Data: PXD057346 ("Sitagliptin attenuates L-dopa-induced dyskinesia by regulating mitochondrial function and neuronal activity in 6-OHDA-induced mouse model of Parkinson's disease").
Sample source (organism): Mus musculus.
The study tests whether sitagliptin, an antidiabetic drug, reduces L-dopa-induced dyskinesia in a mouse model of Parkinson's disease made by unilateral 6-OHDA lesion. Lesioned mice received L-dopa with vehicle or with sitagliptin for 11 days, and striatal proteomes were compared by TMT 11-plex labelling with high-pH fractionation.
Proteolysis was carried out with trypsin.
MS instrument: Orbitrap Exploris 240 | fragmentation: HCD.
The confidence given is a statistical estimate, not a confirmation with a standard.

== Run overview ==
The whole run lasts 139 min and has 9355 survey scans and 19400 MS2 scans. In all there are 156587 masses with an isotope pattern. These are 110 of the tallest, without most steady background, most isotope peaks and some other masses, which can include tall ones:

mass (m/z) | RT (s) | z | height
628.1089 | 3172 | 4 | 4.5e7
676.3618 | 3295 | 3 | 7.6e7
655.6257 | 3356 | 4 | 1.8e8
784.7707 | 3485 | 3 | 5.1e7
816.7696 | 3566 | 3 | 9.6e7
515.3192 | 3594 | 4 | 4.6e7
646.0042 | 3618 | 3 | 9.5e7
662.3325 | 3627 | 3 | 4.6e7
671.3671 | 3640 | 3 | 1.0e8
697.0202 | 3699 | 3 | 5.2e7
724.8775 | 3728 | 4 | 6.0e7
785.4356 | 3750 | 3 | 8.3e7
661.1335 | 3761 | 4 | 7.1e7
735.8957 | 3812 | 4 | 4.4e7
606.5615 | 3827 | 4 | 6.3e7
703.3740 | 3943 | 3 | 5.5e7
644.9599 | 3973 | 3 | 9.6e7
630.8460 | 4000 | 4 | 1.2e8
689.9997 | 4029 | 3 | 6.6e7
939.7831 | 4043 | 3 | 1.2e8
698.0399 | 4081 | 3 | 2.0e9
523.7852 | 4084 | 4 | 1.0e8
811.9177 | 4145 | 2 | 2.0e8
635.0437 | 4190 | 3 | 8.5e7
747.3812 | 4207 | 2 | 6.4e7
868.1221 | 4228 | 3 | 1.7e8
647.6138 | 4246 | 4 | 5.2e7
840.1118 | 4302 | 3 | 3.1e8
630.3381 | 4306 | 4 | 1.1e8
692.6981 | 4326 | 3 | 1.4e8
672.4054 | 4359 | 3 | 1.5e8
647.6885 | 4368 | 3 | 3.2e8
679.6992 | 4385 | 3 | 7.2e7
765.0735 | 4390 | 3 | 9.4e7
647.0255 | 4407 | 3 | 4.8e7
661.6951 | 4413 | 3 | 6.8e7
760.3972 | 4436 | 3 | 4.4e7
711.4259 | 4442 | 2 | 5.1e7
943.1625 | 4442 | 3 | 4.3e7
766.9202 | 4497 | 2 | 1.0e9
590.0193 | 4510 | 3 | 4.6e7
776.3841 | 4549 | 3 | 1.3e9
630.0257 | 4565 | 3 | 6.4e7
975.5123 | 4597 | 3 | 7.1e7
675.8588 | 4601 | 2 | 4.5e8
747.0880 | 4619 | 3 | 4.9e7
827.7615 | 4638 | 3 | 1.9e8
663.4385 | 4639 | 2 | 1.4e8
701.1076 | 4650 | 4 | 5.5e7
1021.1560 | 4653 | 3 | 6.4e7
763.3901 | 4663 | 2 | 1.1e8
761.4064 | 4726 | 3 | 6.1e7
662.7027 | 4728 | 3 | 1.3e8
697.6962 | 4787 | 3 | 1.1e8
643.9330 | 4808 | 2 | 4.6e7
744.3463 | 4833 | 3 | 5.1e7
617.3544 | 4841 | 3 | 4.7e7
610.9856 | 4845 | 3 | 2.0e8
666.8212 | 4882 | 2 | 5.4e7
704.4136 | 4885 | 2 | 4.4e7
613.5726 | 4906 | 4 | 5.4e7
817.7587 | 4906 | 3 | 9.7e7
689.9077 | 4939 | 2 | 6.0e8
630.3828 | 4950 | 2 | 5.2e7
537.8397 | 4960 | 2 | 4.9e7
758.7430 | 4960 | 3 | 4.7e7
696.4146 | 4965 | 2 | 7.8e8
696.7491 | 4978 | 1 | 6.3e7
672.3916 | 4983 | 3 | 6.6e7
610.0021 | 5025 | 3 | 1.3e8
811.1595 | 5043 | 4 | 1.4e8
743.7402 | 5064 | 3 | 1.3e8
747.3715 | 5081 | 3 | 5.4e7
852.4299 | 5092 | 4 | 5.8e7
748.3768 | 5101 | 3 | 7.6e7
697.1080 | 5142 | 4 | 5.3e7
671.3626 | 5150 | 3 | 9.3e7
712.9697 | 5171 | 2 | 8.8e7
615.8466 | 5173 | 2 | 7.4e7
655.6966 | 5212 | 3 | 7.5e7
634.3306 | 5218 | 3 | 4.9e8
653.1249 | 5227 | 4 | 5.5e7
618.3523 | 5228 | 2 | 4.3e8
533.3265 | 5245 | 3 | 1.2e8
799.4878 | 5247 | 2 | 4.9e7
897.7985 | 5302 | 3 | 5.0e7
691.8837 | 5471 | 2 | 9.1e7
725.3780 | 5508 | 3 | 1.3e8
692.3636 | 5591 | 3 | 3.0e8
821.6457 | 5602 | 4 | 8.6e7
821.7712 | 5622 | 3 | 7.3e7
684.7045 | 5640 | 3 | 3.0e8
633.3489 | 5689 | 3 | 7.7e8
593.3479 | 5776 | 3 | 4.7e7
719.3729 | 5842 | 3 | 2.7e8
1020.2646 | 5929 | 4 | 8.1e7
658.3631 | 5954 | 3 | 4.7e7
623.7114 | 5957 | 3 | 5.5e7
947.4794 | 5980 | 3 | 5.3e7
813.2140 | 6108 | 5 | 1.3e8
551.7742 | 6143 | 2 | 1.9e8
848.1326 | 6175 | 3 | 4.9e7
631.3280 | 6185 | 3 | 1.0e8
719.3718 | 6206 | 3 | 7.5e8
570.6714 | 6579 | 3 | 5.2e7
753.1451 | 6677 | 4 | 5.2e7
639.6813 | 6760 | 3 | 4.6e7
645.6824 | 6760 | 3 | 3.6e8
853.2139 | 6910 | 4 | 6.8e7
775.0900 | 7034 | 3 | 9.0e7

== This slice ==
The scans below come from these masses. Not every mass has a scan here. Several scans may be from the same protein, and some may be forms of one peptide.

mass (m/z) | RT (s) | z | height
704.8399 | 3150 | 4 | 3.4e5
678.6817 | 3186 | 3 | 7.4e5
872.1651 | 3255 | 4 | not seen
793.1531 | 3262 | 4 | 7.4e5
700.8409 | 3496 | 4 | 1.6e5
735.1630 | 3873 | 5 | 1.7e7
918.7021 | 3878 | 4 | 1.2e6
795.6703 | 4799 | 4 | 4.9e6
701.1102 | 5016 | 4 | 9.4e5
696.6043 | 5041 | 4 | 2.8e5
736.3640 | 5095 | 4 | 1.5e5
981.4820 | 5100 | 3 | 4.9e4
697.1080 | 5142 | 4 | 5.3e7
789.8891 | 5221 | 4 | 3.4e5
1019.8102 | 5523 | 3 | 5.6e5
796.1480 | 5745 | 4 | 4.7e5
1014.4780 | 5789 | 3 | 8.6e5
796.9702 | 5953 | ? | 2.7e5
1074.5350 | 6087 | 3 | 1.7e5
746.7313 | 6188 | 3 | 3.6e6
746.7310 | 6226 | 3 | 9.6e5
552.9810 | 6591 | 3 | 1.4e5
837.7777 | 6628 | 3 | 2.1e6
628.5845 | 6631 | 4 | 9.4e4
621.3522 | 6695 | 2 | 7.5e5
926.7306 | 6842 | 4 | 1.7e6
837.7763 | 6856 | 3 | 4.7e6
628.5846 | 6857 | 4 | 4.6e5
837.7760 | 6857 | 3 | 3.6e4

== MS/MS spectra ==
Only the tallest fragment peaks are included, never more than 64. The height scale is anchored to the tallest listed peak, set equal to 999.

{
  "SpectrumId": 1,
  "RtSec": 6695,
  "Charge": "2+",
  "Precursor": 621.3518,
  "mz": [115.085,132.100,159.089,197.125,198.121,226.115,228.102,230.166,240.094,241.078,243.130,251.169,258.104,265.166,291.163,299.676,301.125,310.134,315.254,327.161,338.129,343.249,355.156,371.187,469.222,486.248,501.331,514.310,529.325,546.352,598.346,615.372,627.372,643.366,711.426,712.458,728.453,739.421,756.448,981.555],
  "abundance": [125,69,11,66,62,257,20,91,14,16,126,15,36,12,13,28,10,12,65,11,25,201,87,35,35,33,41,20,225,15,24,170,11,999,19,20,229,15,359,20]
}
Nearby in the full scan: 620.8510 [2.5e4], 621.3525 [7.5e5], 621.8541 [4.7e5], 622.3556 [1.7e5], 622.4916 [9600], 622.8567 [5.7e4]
Best candidate: (tmt)-LWNLPQEL
Est. probability: 0.99
Peak annotations: y1 at 132.100; immonium W at 159.089; PQ-CO internal at 198.121; PQ internal at 226.115; whole tag at 230.166; QE-H2O internal at 240.094; y2-H2O at 243.130; QE internal at 258.104; WN internal at 301.125; a1 at 315.254; b1 at 343.249; PQE internal at 355.156; y3-H2O at 371.187; y4-NH3 at 469.222; y4 at 486.248; a2 at 501.331; b2 at 529.325; a3 at 615.372; b3 at 643.366; a4 at 728.453; b4-NH3 at 739.421; b4 at 756.448; b6 at 981.555

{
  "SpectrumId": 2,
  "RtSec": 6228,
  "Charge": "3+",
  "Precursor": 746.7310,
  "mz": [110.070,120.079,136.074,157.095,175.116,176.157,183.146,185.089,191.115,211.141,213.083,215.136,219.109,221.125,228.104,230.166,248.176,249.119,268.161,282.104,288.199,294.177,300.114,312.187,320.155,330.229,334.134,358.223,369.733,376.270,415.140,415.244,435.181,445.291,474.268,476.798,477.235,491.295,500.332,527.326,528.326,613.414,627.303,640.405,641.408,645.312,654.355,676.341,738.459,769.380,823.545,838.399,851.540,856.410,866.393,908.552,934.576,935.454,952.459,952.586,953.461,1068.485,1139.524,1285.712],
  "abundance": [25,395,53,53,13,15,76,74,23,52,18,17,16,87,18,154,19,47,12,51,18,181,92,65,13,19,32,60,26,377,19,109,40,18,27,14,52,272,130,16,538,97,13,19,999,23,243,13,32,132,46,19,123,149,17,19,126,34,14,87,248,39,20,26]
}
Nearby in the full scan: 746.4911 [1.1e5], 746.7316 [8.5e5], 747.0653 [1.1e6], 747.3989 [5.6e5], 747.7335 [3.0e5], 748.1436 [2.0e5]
Best candidate: (tmt)-QGLLPLTFADPSDYN(deam)K(tmt)
Est. probability: 0.99
Peak annotations: immonium F at 120.079; immonium Y at 136.074; PS-CO internal at 157.095; LP-CO internal at 183.146; PS internal at 185.089; FA-CO internal at 191.115; LP internal at 211.141; DP internal at 213.083; LT internal at 215.136; FA internal at 219.109; TF-CO internal at 221.125; whole tag at 230.166; TF internal at 249.119; DPS-H2O internal at 282.104; PLT-H2O internal at 294.177; DPS internal at 300.114; PLT internal at 312.187; TFA internal at 320.155; a1 at 330.229; FAD internal at 334.134; b1 at 358.223; y1 at 376.270; DPSD internal at 415.140; b2 at 415.244; TFAD internal at 435.181; y2-NH3 at 474.268; y6++ at 477.235; y2 at 491.295; a3 at 500.332; b3 at 528.326; a4 at 613.414; b4 at 641.408; PLTFAD internal at 645.312; y3 at 654.355; b5 at 738.459; y4 at 769.380; a6 at 823.545; y5-H2O at 838.399; b6 at 851.540; y5 at 856.410; b7-H2O at 934.576; y6-H2O at 935.454; b7 at 952.586; y6 at 953.461; y7 at 1068.485; y8 at 1139.524; b10 at 1285.712

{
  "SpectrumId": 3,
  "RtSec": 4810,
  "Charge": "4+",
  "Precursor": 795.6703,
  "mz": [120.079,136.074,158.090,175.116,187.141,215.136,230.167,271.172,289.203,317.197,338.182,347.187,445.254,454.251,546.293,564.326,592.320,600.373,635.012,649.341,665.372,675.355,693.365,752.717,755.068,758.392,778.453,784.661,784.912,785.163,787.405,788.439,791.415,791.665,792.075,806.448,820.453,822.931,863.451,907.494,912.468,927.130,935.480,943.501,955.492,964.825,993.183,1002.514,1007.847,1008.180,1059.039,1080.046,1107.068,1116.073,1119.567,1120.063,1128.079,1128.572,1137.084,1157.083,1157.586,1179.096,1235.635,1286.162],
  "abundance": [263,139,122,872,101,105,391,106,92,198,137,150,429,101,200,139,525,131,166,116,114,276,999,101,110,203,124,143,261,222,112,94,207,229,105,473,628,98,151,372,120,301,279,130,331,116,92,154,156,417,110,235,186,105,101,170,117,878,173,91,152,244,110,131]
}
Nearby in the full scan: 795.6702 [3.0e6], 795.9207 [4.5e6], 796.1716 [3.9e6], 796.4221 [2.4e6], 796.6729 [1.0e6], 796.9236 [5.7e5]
Best candidate: (tmt)-SQFTITPGSEQIRATIERDGYAQILR
Est. probability: 0.99
Peak annotations: immonium F at 120.079; immonium Y at 136.074; y1-NH3 at 158.090; y1 at 175.116; TI-CO internal at 187.141; TI internal at 215.136; whole tag at 230.167; y2-NH3 at 271.172; a1 at 289.203; b1 at 317.197; b2 at 445.254; y9++ at 546.293; a3 at 564.326; b3 at 592.320; y5 at 600.373; y16+++ at 635.012; a4 at 665.372; b4-H2O at 675.355; b4 at 693.365; y20+++ at 758.392; a5 at 778.453; b19+++ at 787.405; b5-H2O at 788.439; precursor-NH3++++ at 791.415; precursor-NH3++++ isotope at 791.665; y21+++ at 792.075; b5 at 806.448; y7 at 820.453; y14-NH3++ at 822.931; y23+++ at 863.451; b6 at 907.494; y24+++ at 912.468; b23+++ at 927.130; y8 at 935.480; y16-NH3++ at 943.501; b24+++ at 964.825; b25+++ at 1002.514; y19-NH3++ at 1080.046; y20-H2O++ at 1128.079; y20-NH3++ at 1128.572; y20++ at 1137.084; y21-NH3++ at 1179.096; y22-NH3++ at 1235.635; y23-NH3++ at 1286.162

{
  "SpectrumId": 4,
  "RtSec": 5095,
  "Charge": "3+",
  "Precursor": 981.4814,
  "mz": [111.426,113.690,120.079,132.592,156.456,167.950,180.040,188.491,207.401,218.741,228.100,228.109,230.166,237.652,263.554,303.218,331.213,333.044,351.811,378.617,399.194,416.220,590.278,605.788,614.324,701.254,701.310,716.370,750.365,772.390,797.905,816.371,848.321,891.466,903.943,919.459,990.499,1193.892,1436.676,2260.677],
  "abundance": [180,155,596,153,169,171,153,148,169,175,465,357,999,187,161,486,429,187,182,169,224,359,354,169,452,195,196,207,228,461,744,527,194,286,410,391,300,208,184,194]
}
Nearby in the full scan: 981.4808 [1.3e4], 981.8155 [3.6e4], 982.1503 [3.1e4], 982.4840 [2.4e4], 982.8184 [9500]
Best candidate: (tmt)-TPADTGFAFPDWAYK(tmt)PESSPGSR
Est. probability: 0.90
Peak annotations: immonium F at 120.079; whole tag at 230.166; a1 at 303.218; b1 at 331.213; y4-NH3 at 399.194; y4 at 416.220; y6 at 590.278; b4 at 614.324; y7-H2O at 701.310; b6 at 772.390; y8 at 816.371; a7 at 891.466; b7 at 919.459; b8 at 990.499

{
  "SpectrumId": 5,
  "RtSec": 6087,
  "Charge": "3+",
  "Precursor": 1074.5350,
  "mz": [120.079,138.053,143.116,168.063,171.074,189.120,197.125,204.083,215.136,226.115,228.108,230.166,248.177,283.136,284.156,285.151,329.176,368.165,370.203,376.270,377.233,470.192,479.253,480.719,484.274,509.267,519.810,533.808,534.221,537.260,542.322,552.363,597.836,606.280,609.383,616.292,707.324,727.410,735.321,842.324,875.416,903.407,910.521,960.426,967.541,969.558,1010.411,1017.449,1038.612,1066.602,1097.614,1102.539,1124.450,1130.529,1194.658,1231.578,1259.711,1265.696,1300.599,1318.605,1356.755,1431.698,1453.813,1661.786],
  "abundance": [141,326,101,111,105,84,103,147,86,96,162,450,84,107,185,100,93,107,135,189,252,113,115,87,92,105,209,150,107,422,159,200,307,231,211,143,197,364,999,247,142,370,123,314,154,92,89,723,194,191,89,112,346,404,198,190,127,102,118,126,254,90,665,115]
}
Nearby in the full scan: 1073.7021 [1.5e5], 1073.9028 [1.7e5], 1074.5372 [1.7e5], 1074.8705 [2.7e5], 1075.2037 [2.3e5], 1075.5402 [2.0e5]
Best candidate: none found

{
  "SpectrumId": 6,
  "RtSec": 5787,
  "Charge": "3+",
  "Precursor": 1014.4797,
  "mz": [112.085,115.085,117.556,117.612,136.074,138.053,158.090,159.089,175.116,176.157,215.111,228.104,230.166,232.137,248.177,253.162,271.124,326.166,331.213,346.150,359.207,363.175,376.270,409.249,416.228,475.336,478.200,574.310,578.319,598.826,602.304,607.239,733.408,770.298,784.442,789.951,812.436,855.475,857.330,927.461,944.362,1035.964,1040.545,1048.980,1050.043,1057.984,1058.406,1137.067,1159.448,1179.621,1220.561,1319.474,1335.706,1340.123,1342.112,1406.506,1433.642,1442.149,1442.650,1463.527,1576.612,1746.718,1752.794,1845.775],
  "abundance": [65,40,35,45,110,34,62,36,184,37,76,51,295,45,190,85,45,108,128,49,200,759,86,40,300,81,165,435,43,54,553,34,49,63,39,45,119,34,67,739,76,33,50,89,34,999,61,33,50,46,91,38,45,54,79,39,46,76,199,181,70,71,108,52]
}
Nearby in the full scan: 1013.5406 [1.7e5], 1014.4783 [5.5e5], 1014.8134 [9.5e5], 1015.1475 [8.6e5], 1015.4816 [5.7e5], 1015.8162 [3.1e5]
Best candidate: (tmt)-EGWPLDIRVGLIGSC(cam)TNSSYEDMGR
Est. probability: 0.99
Peak annotations: immonium R-NH3 at 112.085; immonium Y at 136.074; y1-NH3 at 158.090; immonium W at 159.089; y1 at 175.116; y2-NH3 at 215.111; whole tag at 230.166; y2 at 232.137; PLD internal at 326.166; a1 at 331.213; y3-NH3 at 346.150; b1 at 359.207; y3 at 363.175; b2 at 416.228; y4 at 478.200; a3 at 574.310; b8++ at 598.826; b3 at 602.304; y5 at 607.239; b11++ at 733.408; y6 at 770.298; a5 at 784.442; b12++ at 789.951; b5 at 812.436; y7 at 857.330; b6 at 927.461; y8 at 944.362; b7 at 1040.545; y19-H2O++ at 1048.980; y19++ at 1057.984; y9 at 1058.406; y10 at 1159.448; b8-NH3 at 1179.621; y22++ at 1220.561; y11 at 1319.474; b10-NH3 at 1335.706; b22++ at 1340.123; y24++ at 1342.112; y12 at 1406.506; y13 at 1463.527; y14 at 1576.612; y16 at 1746.718; y17 at 1845.775

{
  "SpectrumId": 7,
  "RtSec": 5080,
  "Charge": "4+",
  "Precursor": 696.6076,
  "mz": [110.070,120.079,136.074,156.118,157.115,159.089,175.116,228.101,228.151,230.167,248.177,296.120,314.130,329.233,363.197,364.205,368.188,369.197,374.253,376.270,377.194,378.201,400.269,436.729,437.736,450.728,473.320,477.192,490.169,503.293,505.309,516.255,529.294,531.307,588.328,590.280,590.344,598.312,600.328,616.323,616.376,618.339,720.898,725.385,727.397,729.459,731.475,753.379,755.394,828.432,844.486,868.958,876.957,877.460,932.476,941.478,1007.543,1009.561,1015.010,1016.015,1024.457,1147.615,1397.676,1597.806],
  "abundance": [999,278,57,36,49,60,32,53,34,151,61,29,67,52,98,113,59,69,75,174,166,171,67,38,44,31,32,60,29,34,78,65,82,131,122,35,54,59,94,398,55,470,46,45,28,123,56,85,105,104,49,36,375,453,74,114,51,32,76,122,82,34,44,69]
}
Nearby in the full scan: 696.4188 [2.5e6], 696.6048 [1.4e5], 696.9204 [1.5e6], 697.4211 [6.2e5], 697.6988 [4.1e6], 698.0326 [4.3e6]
Best candidate: (tmt)-VAM(ox)S(-h2o)HFEPSEYIRYDLLEK(tmt)
Est. probability: 0.85
Also possible: none of these 0.15
Peak annotations: immonium H at 110.070; immonium F at 120.079; immonium Y at 136.074; whole tag at 230.167; EPS-H2O internal at 296.120; EPS internal at 314.130; b1 at 329.233; b5-H2O++ at 368.188; y1 at 376.270; b5++ at 377.194; b2 at 400.269; b6++ at 450.728; PSEY internal at 477.192; y2 at 505.309; b3-H2O at 529.294; a4 at 588.328; b4-H2O at 598.312; b4 at 616.323; a5 at 725.385; y4 at 731.475; b5 at 753.379; y12-H2O++ at 868.958; y6 at 1009.561; y14++ at 1016.015

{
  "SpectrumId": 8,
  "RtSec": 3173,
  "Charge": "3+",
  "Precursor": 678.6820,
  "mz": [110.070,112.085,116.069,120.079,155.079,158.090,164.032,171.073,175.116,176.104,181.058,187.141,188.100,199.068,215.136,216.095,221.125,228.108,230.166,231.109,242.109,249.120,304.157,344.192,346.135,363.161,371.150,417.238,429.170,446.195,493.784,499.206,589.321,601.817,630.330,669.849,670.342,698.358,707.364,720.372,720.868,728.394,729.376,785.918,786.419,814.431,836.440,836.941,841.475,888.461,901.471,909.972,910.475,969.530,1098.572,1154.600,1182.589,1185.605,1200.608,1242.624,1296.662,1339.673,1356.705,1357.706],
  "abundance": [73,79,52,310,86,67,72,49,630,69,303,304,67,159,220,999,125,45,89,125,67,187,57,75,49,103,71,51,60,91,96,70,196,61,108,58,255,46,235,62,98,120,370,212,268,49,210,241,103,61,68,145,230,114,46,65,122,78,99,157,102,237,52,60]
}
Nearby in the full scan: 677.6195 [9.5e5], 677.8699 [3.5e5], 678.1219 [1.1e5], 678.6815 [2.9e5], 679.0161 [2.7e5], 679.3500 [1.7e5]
Best candidate: SQFTITPGSEQIRATIER
Est. probability: 0.99
Peak annotations: immonium R-NH3 at 112.085; immonium F at 120.079; PG internal at 155.079; y1-NH3 at 158.090; y1 at 175.116; TI-CO internal at 187.141; a2 at 188.100; b2-NH3 at 199.068; TI internal at 215.136; b2 at 216.095; FT-CO internal at 221.125; FT-H2O internal at 231.109; PGS internal at 242.109; FT internal at 249.120; y2 at 304.157; b3-NH3 at 346.135; b3 at 363.161; PGSE internal at 371.150; y3 at 417.238; b4-H2O at 446.195; y8++ at 493.784; PGSEQ internal at 499.206; y5 at 589.321; y10++ at 601.817; y11++ at 630.330; y12-H2O++ at 669.849; y12-NH3++ at 670.342; y13-H2O++ at 720.372; y13-NH3++ at 720.868; y6-NH3 at 728.394; y13++ at 729.376; y14++ at 785.918; y14++ isotope at 786.419; y15++ at 836.440; y15++ isotope at 836.941; y7-NH3 at 841.475; y16-NH3++ at 901.471; y16++ at 909.972; y16++ isotope at 910.475; y8-NH3 at 969.530; y9-NH3 at 1098.572; y10-NH3 at 1185.605; y11-NH3 at 1242.624; y12-NH3 at 1339.673; y12 at 1356.705; y12 isotope at 1357.706

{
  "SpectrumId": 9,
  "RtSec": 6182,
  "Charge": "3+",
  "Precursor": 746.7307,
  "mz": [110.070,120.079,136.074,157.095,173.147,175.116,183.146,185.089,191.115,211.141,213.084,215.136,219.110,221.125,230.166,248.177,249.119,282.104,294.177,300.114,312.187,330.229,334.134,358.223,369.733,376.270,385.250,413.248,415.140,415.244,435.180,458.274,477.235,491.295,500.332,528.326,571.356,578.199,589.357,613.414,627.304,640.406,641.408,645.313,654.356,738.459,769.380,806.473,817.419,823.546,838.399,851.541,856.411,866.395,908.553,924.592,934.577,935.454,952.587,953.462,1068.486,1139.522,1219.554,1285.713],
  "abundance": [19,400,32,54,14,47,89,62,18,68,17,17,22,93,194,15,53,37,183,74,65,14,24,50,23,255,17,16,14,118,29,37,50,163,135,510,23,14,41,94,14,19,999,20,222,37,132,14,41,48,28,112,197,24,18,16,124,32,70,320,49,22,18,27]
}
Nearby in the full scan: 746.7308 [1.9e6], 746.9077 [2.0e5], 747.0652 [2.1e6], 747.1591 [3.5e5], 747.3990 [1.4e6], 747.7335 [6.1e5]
The same precursor as scan 2. Recurring here: that scan's y2, y3, y4, y5, y6, y6++, y7 and y8.
Best candidate: (tmt)-QGLLPLTFADPSDYN(deam)K(tmt)
Est. probability: 0.99
Peak annotations: immonium F at 120.079; immonium Y at 136.074; PS-CO internal at 157.095; LP-CO internal at 183.146; PS internal at 185.089; FA-CO internal at 191.115; LP internal at 211.141; DP internal at 213.084; LT internal at 215.136; FA internal at 219.110; TF-CO internal at 221.125; whole tag at 230.166; TF internal at 249.119; DPS-H2O internal at 282.104; PLT-H2O internal at 294.177; DPS internal at 300.114; PLT internal at 312.187; a1 at 330.229; FAD internal at 334.134; b1 at 358.223; y1 at 376.270; DPSD internal at 415.140; b2 at 415.244; TFAD internal at 435.180; y6++ at 477.235; y2 at 491.295; a3 at 500.332; b3 at 528.326; PSDYN(deam) internal at 578.199; a4 at 613.414; b4 at 641.408; PLTFAD internal at 645.313; y3 at 654.356; b5 at 738.459; y4 at 769.380; a6 at 823.546; y5-H2O at 838.399; b6 at 851.541; y5 at 856.411; a7 at 924.592; b7-H2O at 934.577; y6-H2O at 935.454; b7 at 952.587; y6 at 953.462; y7 at 1068.486; y8 at 1139.522; b10 at 1285.713

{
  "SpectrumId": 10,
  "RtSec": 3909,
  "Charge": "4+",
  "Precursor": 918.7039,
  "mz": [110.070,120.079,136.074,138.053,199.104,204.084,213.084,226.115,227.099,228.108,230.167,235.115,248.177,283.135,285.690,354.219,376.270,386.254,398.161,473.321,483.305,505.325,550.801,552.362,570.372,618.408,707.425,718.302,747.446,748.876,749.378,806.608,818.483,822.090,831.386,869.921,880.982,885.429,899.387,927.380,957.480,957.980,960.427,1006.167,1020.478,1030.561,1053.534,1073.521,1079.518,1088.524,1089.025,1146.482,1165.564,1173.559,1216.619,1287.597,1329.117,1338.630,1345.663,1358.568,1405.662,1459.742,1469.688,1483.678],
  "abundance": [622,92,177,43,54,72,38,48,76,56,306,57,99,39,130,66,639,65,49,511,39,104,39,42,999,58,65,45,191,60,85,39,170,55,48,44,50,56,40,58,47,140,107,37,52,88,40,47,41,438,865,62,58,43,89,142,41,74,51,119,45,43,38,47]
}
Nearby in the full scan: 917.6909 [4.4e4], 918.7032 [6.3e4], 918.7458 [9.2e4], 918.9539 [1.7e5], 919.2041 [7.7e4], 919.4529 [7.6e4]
Best candidate: FK(tmt)LEAPDADELPRSDFDPGQDTYQHPPK(tmt)
Est. probability: 0.99
Peak annotations: immonium H at 110.070; immonium F at 120.079; immonium Y at 136.074; PD internal at 213.084; whole tag at 230.167; HP internal at 235.115; PGQ internal at 283.135; y3++ at 285.690; y4++ at 354.219; y1 at 376.270; DPGQ internal at 398.161; y2 at 473.321; b2 at 505.325; y3-H2O at 552.362; y3 at 570.372; b3 at 618.408; y4 at 707.425; PRSDFD internal at 718.302; b4 at 747.446; y11++ at 748.876; y11++ isotope at 749.378; b5 at 818.483; b15++ at 957.480; b7 at 1030.561; b17-H2O++ at 1079.518; b17++ at 1088.524; b17++ isotope at 1089.025; b19++ at 1165.564; b9 at 1216.619; b22-NH3++ at 1329.117; b10 at 1345.663

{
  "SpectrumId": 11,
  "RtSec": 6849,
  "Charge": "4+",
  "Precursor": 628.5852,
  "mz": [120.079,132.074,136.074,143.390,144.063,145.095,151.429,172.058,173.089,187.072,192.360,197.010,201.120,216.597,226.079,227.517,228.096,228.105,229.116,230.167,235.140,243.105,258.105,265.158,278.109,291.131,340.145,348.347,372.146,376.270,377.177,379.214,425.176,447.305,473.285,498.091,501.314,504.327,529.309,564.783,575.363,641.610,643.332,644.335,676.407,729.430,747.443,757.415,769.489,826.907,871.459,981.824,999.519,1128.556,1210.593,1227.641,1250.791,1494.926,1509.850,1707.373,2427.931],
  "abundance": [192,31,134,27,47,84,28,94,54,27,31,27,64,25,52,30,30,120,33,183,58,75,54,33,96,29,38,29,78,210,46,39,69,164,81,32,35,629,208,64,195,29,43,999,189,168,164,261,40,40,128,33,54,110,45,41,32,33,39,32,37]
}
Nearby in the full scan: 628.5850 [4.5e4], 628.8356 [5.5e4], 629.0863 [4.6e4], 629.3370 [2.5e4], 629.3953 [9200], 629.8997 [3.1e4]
Best candidate: (tmt)-AK(succ)DINQEVYNFLATAGAK(tmt)
Est. probability: 0.90
Peak annotations: immonium F at 120.079; immonium Y at 136.074; AT-CO internal at 145.095; AT internal at 173.089; DI-CO internal at 201.120; DI internal at 229.116; whole tag at 230.167; NQ internal at 243.105; QE internal at 258.105; b2++ at 265.158; YN internal at 278.109; NQE internal at 372.146; y1 at 376.270; VYN internal at 377.177; b4++ at 379.214; YNF internal at 425.176; y2 at 447.305; a2 at 501.314; y3 at 504.327; b2 at 529.309; b7++ at 564.783; y4 at 575.363; b3 at 644.335; y5 at 676.407; y6-H2O at 729.430; y6 at 747.443; b4 at 757.415; b5 at 871.459; b6 at 999.519; b7 at 1128.556; b8-NH3 at 1210.593

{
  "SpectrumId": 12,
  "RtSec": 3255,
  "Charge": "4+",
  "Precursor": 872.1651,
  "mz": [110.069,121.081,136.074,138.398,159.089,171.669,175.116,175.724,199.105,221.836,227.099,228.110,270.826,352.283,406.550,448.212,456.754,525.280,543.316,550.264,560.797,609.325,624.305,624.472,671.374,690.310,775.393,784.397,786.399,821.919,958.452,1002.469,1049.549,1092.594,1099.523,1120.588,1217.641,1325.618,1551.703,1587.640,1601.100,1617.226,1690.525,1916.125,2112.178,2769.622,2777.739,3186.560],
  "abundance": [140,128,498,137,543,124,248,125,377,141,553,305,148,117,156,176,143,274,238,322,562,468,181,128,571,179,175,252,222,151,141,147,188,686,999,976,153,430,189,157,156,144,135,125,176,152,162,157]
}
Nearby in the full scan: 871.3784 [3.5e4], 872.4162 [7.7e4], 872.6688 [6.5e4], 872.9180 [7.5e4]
Best candidate: (tmt)-RGVPGSEHAPPPSSWYPEPEPSEDQPSALR
Est. probability: 0.90
Peak annotations: immonium H at 110.069; immonium Y at 136.074; immonium W at 159.089; y1 at 175.116; PE-CO internal at 199.105; PE internal at 227.099; b10+++ at 406.550; b7++ at 456.754; b8++ at 525.280; y5 at 543.316; y10++ at 550.264; b9++ at 560.797; b10++ at 609.325; y6 at 671.374; b14-H2O++ at 784.397; y7 at 786.399; y9 at 1002.469; b8 at 1049.549; a9 at 1092.594; y10 at 1099.523; b9 at 1120.588; b10 at 1217.641; y12 at 1325.618; y14 at 1551.703

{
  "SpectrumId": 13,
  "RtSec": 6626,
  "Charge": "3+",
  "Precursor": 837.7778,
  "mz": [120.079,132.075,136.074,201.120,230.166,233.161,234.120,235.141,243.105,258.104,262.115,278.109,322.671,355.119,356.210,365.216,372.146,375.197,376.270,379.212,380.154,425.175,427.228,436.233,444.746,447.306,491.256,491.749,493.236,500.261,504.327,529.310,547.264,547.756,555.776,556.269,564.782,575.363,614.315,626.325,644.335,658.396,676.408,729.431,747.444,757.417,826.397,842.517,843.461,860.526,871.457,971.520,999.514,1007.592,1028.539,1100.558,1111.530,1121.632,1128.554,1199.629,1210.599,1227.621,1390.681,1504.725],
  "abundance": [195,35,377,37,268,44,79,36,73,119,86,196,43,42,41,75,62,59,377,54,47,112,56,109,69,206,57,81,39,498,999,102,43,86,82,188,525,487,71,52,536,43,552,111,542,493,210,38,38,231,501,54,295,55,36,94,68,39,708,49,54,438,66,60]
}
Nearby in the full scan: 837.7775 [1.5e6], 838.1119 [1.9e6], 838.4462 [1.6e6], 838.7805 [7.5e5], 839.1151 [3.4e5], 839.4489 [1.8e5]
Same neutral mass as scan 11, in a different charge state, but 4 min earlier. Shared peaks include scan 11's b7, b7++, y1, y2, y3, y4, y5 and y6.
Best candidate: (tmt)-AK(succ)DINQEVYNFLATAGAK(tmt)
Est. probability: 0.90
Peak annotations: immonium F at 120.079; immonium Y at 136.074; whole tag at 230.166; NF-CO internal at 234.120; NQ internal at 243.105; QE internal at 258.104; NF internal at 262.115; YN internal at 278.109; b3++ at 322.671; NQE internal at 372.146; NFL internal at 375.197; y1 at 376.270; b4++ at 379.212; YNF internal at 425.175; b5-H2O++ at 427.228; b5++ at 436.233; y2 at 447.306; b6-H2O++ at 491.256; b6-NH3++ at 491.749; b6++ at 500.261; y3 at 504.327; b2 at 529.310; b7-H2O++ at 555.776; b7-NH3++ at 556.269; b7++ at 564.782; y4 at 575.363; b8++ at 614.315; b3-H2O at 626.325; b3 at 644.335; y5-H2O at 658.396; y5 at 676.408; y6-H2O at 729.431; y6 at 747.444; b4 at 757.417; b11++ at 826.397; y7-H2O at 842.517; a5 at 843.461; y7 at 860.526; b5 at 871.457; a6 at 971.520; b6 at 999.514; y8 at 1007.592; a7 at 1100.558; b7-NH3 at 1111.530; y9 at 1121.632; b7 at 1128.554; a8 at 1199.629; b8-NH3 at 1210.599; b8 at 1227.621; b9 at 1390.681; b10 at 1504.725

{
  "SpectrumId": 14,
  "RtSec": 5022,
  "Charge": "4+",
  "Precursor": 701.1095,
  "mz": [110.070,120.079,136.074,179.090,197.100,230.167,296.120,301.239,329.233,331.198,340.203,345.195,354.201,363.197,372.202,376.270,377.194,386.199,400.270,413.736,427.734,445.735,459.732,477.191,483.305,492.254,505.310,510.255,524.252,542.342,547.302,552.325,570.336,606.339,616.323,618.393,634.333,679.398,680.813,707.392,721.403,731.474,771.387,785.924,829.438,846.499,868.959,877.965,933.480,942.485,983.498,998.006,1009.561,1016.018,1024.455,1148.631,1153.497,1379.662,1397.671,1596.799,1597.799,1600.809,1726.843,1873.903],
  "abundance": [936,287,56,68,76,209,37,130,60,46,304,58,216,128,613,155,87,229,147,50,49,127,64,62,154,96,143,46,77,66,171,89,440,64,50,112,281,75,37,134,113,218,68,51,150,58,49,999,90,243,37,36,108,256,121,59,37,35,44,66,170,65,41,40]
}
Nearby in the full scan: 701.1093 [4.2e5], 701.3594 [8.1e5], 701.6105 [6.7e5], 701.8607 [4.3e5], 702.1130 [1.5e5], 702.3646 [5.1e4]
Against scan 7, the neutral mass is about 18.01 Da heavier. Shared peaks include scan 7's b1, b2, y1, y2, y4, y6 and y14++. Moved by the same mass, divided by the ion's charge: that scan's b4 to 634.333, b5 to 771.387, b5++ to 386.199, b6++ to 459.732.
Best candidate: (tmt)-VAM(ox)SHFEPSEYIRYDLLEK(tmt)
Est. probability: 0.99
Peak annotations: immonium H at 110.070; immonium F at 120.079; immonium Y at 136.074; whole tag at 230.167; a1 at 301.239; b1 at 329.233; y1 at 376.270; b5-H2O++ at 377.194; b5++ at 386.199; b2 at 400.270; b6++ at 459.732; PSEY internal at 477.191; b3-CH4SO at 483.305; y2 at 505.310; b7++ at 524.252; b3 at 547.302; b4-CH4SO at 570.336; a4 at 606.339; b4-H2O at 616.323; y3 at 618.393; b4 at 634.333; b10++ at 680.813; b5-CH4SO at 707.392; y9++ at 721.403; y4 at 731.474; b5 at 771.387; y10++ at 785.924; y11++ at 829.438; y5 at 846.499; y12-H2O++ at 868.959; y12++ at 877.965; y13-H2O++ at 933.480; y13++ at 942.485; b7-CH4SO at 983.498; y6 at 1009.561; y14++ at 1016.018; y7-NH3 at 1148.631

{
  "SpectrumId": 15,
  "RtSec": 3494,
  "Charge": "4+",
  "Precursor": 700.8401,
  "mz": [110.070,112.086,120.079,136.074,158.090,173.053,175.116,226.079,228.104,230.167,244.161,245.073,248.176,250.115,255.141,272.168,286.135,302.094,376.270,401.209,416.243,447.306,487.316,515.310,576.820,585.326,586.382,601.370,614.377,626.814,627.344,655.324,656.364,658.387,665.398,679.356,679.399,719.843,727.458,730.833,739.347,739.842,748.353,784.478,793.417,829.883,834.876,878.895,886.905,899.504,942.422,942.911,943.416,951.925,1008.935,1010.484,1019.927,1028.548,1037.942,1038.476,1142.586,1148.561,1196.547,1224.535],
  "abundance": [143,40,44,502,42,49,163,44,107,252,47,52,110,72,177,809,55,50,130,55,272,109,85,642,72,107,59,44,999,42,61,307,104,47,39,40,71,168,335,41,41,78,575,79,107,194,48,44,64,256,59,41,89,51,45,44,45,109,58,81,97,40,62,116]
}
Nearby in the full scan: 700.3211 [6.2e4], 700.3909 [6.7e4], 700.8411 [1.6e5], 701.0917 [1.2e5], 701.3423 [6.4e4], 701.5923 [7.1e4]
Best candidate: (tmt)-WVVIGDENYGEGSSREHAALEPR
Est. probability: 0.99
Peak annotations: immonium H at 110.070; immonium R-NH3 at 112.086; immonium Y at 136.074; y1-NH3 at 158.090; GD internal at 173.053; y1 at 175.116; whole tag at 230.167; DE internal at 245.073; y2-NH3 at 255.141; y2 at 272.168; IGD internal at 286.135; GDE internal at 302.094; y3 at 401.209; b1 at 416.243; a2 at 487.316; b2 at 515.310; y5 at 585.326; a3 at 586.382; b3 at 614.377; y11++ at 626.814; y12++ at 655.324; y6 at 656.364; y13++ at 719.843; b4 at 727.458; b18+++ at 739.347; y14-NH3++ at 739.842; y14++ at 748.353; b5 at 784.478; y7 at 793.417; y15++ at 829.883; y16++ at 886.905; b6 at 899.504; y17-H2O++ at 942.422; y17-NH3++ at 942.911; y17-NH3++ isotope at 943.416; y18++ at 1008.935; b7 at 1028.548; b8 at 1142.586; y10-NH3 at 1148.561

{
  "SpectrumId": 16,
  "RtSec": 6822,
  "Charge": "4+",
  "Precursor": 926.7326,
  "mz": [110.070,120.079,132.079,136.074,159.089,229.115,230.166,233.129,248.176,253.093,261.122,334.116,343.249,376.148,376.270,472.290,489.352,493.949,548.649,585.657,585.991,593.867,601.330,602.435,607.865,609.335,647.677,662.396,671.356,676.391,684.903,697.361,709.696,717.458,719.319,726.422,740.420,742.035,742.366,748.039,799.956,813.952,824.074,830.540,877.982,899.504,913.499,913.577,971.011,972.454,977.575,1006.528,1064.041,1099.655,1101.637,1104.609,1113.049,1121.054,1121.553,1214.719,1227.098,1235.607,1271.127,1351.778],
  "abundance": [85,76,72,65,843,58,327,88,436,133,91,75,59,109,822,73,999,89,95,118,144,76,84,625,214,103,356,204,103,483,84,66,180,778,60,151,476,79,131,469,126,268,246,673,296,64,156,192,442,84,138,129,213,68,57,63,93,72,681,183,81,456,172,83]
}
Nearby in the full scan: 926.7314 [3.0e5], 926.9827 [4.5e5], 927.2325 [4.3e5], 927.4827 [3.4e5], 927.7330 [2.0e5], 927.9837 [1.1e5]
Best candidate: not identified

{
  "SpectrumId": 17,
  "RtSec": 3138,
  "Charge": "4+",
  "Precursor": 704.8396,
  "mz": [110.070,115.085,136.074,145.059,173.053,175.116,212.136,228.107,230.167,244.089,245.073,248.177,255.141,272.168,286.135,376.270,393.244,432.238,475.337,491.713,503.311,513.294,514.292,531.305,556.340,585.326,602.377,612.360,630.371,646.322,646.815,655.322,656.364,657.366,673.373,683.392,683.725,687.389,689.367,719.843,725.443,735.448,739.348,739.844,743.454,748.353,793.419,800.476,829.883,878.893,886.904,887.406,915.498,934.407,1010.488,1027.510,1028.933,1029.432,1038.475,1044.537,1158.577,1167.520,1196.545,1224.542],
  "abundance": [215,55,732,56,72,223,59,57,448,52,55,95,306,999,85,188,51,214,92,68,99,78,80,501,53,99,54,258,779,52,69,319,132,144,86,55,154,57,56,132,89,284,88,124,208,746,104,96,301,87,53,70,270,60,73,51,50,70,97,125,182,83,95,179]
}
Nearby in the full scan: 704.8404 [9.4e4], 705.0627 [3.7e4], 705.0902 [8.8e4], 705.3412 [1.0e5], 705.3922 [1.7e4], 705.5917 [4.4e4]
Against scan 15, this peptide measures about 16.00 Da heavier. Shared peaks include that scan's y5, y6, y7, y12++, y13++, y14++, y15++ and y16++. Moved by the same mass: scan 15's b1 to 432.238, b2 to 531.305, b3 to 630.371, b4 to 743.454, b5 to 800.476.
Best candidate: (tmt)-W(ox)VVIGDENYGEGSSREHAALEPR
Est. probability: 0.90
Peak annotations: immonium H at 110.070; immonium Y at 136.074; GS internal at 145.059; GD internal at 173.053; y1 at 175.116; whole tag at 230.167; EN internal at 244.089; DE internal at 245.073; y2-NH3 at 255.141; y2 at 272.168; IGD internal at 286.135; b1 at 432.238; a2 at 503.311; b2-H2O at 513.294; y4 at 514.292; b2 at 531.305; y5 at 585.326; a3 at 602.377; b3-H2O at 612.360; b3 at 630.371; y12-H2O++ at 646.322; y12-NH3++ at 646.815; y12++ at 655.322; y6 at 656.364; y13++ at 719.843; b4-H2O at 725.443; y14-H2O++ at 739.348; y14-NH3++ at 739.844; b4 at 743.454; y14++ at 748.353; y7 at 793.419; b5 at 800.476; y15++ at 829.883; y16++ at 886.904; y16++ isotope at 887.406; b6 at 915.498; y19-NH3++ at 1028.933; y19-NH3++ isotope at 1029.432; b7 at 1044.537; b8 at 1158.577

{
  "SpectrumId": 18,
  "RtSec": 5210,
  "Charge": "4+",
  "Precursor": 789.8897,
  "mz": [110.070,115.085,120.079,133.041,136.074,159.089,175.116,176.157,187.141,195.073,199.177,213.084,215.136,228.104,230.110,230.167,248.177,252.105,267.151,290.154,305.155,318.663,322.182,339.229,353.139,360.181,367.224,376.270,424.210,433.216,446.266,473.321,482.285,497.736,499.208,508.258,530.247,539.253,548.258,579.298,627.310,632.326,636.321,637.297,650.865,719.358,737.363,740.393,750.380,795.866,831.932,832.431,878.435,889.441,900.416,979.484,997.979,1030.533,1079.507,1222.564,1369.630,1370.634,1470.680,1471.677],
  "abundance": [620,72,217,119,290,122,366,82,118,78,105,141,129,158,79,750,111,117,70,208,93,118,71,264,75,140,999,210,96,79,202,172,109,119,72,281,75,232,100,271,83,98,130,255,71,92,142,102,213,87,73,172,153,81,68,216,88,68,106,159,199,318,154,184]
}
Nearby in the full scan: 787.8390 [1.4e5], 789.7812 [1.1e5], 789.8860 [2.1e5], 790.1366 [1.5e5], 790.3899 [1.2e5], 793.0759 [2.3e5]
Best candidate: (tmt)-HPN(deam)GTQETILLNHTFNETQIEWFR as its M+1 isotope
Est. probability: 0.90
Peak annotations: immonium H at 110.070; immonium F at 120.079; immonium W at 159.089; y1 at 175.116; TI-CO internal at 187.141; PN(deam) internal at 213.084; TI internal at 215.136; TQ internal at 230.110; whole tag at 230.167; NH internal at 252.105; b3++ at 290.154; y2-NH3 at 305.155; b4++ at 318.663; y2 at 322.182; a1 at 339.229; b5-H2O++ at 360.181; b1 at 367.224; b6-H2O++ at 424.210; b6++ at 433.216; b2-H2O at 446.266; b7++ at 497.736; PN(deam)GTQ internal at 499.208; y3 at 508.258; b8-H2O++ at 539.253; b8++ at 548.258; b3 at 579.298; b4 at 636.321; y4 at 637.297; b5-H2O at 719.358; b5 at 737.363; y5 at 750.380; y6 at 878.435; y7 at 979.484; y9 at 1222.564; y10 at 1369.630; y10 isotope at 1370.634; y11 at 1470.680; y11 isotope at 1471.677

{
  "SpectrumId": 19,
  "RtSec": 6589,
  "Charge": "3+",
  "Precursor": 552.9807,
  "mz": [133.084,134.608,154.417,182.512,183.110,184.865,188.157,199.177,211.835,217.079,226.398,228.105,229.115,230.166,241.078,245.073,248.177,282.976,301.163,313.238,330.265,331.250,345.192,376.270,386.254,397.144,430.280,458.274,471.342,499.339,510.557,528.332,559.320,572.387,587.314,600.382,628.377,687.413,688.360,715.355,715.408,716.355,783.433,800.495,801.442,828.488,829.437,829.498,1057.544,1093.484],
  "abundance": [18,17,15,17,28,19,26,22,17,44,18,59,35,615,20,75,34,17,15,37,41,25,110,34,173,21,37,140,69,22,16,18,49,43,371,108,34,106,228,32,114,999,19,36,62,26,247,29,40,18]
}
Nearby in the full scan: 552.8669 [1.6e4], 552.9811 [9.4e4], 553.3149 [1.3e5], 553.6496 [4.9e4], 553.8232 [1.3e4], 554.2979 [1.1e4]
Best candidate: (tmt)-DIEEIIDE(-h2o)LK(tmt)
Est. probability: 0.55
Also possible: none of these 0.45
Peak annotations: ID internal at 229.115; whole tag at 230.166; b1 at 345.192; y1 at 376.270; a2 at 430.280; b2 at 458.274; y2-H2O at 471.342; a3 at 559.320; b3 at 587.314; y3 at 600.382; a4 at 688.360; y4 at 715.408; b4 at 716.355; a5 at 801.442; y5 at 828.488; b5 at 829.437; b7 at 1057.544

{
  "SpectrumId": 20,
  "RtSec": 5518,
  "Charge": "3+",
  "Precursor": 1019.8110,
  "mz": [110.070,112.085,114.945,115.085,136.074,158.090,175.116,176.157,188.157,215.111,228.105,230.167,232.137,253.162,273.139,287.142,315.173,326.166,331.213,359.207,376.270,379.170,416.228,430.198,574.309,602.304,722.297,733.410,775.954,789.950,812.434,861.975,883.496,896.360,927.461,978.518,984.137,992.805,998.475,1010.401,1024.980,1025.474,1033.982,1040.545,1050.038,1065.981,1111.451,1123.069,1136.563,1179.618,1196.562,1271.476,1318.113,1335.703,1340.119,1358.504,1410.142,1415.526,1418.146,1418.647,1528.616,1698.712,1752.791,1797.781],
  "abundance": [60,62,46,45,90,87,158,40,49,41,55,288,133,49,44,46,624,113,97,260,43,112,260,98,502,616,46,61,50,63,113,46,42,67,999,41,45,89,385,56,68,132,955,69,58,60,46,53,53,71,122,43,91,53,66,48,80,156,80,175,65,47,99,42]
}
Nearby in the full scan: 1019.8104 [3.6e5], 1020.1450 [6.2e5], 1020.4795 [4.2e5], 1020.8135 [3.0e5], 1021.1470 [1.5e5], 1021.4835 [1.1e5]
Against scan 6, this peptide measures about 15.99 Da heavier. Recurring here: scan 6's b5, b6, b7, b11++, b12++, b22++, y1 and y2. Shifted by that mass, divided by the ion's charge: scan 6's y3 to 379.170, y19++ to 1065.981.
Best candidate: (tmt)-EGWPLDIRVGLIGSC(cam)TNSSYEDM(ox)GR
Est. probability: 0.99
Peak annotations: immonium R-NH3 at 112.085; immonium Y at 136.074; y1-NH3 at 158.090; y1 at 175.116; y2-NH3 at 215.111; whole tag at 230.167; y2 at 232.137; y3-CH4SO at 315.173; PLD internal at 326.166; a1 at 331.213; b1 at 359.207; y3 at 379.170; b2 at 416.228; y4-CH4SO at 430.198; a3 at 574.309; b3 at 602.304; y6-CH4SO at 722.297; b11++ at 733.410; b12++ at 789.950; b5 at 812.434; b14++ at 861.975; y8-CH4SO at 896.360; b6 at 927.461; precursor-CH4SO+++ at 998.475; y9-CH4SO at 1010.401; y19-CH4SO++ at 1033.982; b7 at 1040.545; y19++ at 1065.981; y10-CH4SO at 1111.451; b19++ at 1136.563; b8-NH3 at 1179.618; y11-CH4SO at 1271.476; b10-NH3 at 1335.703; b22++ at 1340.119; y12-CH4SO at 1358.504; y13-CH4SO at 1415.526; y14-CH4SO at 1528.616; y16-CH4SO at 1698.712; y17-CH4SO at 1797.781

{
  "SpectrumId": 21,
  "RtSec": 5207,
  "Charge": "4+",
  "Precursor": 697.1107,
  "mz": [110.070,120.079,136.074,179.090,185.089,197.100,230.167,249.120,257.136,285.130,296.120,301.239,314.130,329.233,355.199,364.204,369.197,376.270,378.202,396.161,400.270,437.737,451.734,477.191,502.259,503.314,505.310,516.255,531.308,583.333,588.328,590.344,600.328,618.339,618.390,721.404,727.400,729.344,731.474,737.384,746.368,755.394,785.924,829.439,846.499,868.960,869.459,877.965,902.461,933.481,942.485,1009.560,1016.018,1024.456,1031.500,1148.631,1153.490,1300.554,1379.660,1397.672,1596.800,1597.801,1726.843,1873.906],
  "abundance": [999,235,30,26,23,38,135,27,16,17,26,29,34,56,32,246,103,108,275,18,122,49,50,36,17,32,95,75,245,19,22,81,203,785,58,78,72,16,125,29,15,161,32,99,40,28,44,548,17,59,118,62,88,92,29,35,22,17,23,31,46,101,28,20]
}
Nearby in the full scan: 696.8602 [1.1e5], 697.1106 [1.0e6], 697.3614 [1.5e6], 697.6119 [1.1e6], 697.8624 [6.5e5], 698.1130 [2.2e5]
Relative to scan 14, the neutral mass is about 16.00 Da lighter. Recurring here: that scan's y5, y6, y9++, y10++, y11++, y12++, y13++ and y14++. Shifted by that mass, divided by the ion's charge: scan 14's b3 to 531.308, b4 to 618.339, b5 to 755.394, b5++ to 378.202, b6++ to 451.734.
Best candidate: (tmt)-VAMSHFEPSEYIRYDLLEK(tmt)
Est. probability: 0.99
Peak annotations: immonium H at 110.070; immonium F at 120.079; immonium Y at 136.074; PS internal at 185.089; whole tag at 230.167; HF-CO internal at 257.136; HF internal at 285.130; EPS-H2O internal at 296.120; a1 at 301.239; EPS internal at 314.130; b1 at 329.233; b5-H2O++ at 369.197; y1 at 376.270; b5++ at 378.202; b2 at 400.270; b6++ at 451.734; PSEY internal at 477.191; a3 at 503.314; y2 at 505.310; b7++ at 516.255; b3 at 531.308; y7++ at 583.333; a4 at 590.344; b4-H2O at 600.328; b4 at 618.339; y3 at 618.390; y9++ at 721.404; a5 at 727.400; y4 at 731.474; b5-H2O at 737.384; PSEYIR internal at 746.368; b5 at 755.394; y10++ at 785.924; y11++ at 829.439; y5 at 846.499; y12-H2O++ at 868.960; y12-NH3++ at 869.459; y12++ at 877.965; b6 at 902.461; y13-H2O++ at 933.481; y13++ at 942.485; y6 at 1009.560; y14++ at 1016.018; b7 at 1031.500; y7-NH3 at 1148.631

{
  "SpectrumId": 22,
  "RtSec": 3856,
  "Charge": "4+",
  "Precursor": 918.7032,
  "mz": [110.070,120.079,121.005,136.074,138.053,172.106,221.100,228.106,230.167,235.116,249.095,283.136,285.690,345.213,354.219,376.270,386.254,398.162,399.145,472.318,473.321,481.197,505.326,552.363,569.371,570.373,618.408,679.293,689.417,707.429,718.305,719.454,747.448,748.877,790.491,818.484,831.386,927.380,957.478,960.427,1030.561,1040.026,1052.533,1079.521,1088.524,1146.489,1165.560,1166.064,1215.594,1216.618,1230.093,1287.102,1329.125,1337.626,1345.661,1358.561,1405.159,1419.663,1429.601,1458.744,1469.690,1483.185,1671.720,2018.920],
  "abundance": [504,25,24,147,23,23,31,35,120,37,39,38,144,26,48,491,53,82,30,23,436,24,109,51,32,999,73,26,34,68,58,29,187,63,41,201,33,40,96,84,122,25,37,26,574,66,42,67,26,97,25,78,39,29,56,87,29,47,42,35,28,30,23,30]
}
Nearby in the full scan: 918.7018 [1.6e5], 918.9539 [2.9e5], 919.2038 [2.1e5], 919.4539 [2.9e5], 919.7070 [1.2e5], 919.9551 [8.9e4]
Same precursor as scan 10. Recurring here: that scan's b19++, y1, y2, y3, y3++, y4, y4++ and y11++.
Best candidate: FK(tmt)LEAPDADELPRSDFDPGQDTYQHPPK(tmt)
Est. probability: 0.99
Peak annotations: immonium H at 110.070; immonium F at 120.079; immonium Y at 136.074; whole tag at 230.167; HP internal at 235.116; PGQ internal at 283.136; y3++ at 285.690; y4++ at 354.219; y1 at 376.270; DPGQ internal at 398.162; PDAD internal at 399.145; y2 at 473.321; b2 at 505.326; y3-H2O at 552.363; y3 at 570.373; b3 at 618.408; y4-H2O at 689.417; y4 at 707.429; PRSDFD internal at 718.305; a4 at 719.454; b4 at 747.448; y11++ at 748.877; a5 at 790.491; b5 at 818.484; b15++ at 957.478; b7 at 1030.561; b17-H2O++ at 1079.521; b17++ at 1088.524; b19++ at 1165.560; b19++ isotope at 1166.064; b9 at 1216.618; b21++ at 1287.102; b22++ at 1337.626; b10 at 1345.661; b11 at 1458.744; b24++ at 1483.185

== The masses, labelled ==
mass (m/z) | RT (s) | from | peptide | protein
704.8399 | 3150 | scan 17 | (tmt)-W(ox)VVIGDENYGEGSSREHAALEPR | Aco2
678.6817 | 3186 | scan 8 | SQFTITPGSEQIRATIER | Aco2
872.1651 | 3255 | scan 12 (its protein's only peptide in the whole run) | (tmt)-RGVPGSEHAPPPSSWYPEPEPSEDQPSALR | Borcs6 (rests on one peptide)
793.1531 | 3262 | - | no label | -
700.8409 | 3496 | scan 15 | (tmt)-WVVIGDENYGEGSSREHAALEPR | Aco2
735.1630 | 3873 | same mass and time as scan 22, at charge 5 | FK(tmt)LEAPDADELPRSDFDPGQDTYQHPPK(tmt) | Aco2
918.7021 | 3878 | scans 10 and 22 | FK(tmt)LEAPDADELPRSDFDPGQDTYQHPPK(tmt) | Aco2
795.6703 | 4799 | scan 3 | (tmt)-SQFTITPGSEQIRATIERDGYAQILR | Aco2
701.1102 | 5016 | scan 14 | (tmt)-VAM(ox)SHFEPSEYIRYDLLEK(tmt) | Aco2
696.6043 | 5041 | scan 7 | (tmt)-VAM(ox)S(-h2o)HFEPSEYIRYDLLEK(tmt) | Aco2
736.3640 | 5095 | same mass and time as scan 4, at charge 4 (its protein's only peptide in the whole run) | (tmt)-TPADTGFAFPDWAYK(tmt)PESSPGSR | Erf (rests on one peptide)
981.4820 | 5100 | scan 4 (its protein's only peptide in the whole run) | (tmt)-TPADTGFAFPDWAYK(tmt)PESSPGSR | Erf (rests on one peptide)
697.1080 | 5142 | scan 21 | (tmt)-VAMSHFEPSEYIRYDLLEK(tmt) | Aco2
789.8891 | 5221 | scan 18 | (tmt)-HPN(deam)GTQETILLNHTFNETQIEWFR as its M+1 isotope | Aco2
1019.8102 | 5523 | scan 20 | (tmt)-EGWPLDIRVGLIGSC(cam)TNSSYEDM(ox)GR | Aco2
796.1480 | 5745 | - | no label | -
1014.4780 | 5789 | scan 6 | (tmt)-EGWPLDIRVGLIGSC(cam)TNSSYEDMGR | Aco2
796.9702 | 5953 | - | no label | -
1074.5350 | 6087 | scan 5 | no label | -
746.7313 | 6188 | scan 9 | (tmt)-QGLLPLTFADPSDYN(deam)K(tmt) | Aco2
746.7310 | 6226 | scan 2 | (tmt)-QGLLPLTFADPSDYN(deam)K(tmt) | Aco2
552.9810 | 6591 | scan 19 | (tmt)-DIEEIIDE(-h2o)LK(tmt) (uncertain) | Ndufv2, if the peptide is right
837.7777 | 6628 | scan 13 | (tmt)-AK(succ)DINQEVYNFLATAGAK(tmt) | Aco2
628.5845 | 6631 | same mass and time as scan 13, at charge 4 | (tmt)-AK(succ)DINQEVYNFLATAGAK(tmt) | Aco2
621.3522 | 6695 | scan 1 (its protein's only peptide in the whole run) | (tmt)-LWNLPQEL | Dusp12 (rests on one peptide)
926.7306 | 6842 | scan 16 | no label | -
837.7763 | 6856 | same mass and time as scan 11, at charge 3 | (tmt)-AK(succ)DINQEVYNFLATAGAK(tmt) | Aco2
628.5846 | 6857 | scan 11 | (tmt)-AK(succ)DINQEVYNFLATAGAK(tmt) | Aco2
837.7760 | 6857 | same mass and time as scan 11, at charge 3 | (tmt)-AK(succ)DINQEVYNFLATAGAK(tmt) | Aco2

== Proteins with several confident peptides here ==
- Scans 2, 3, 6, 7, 8, 9, 10, 11, 13, 14, 15, 17, 18, 20, 21 and 22: 9 peptides of Aconitate hydratase, mitochondrial (Aco2, Q99KI0). These scans cover residues 32-50, 143-160, 371-395, 412-437, 522-549, 657-679, 702-717 and 744-767 of its 780 residues.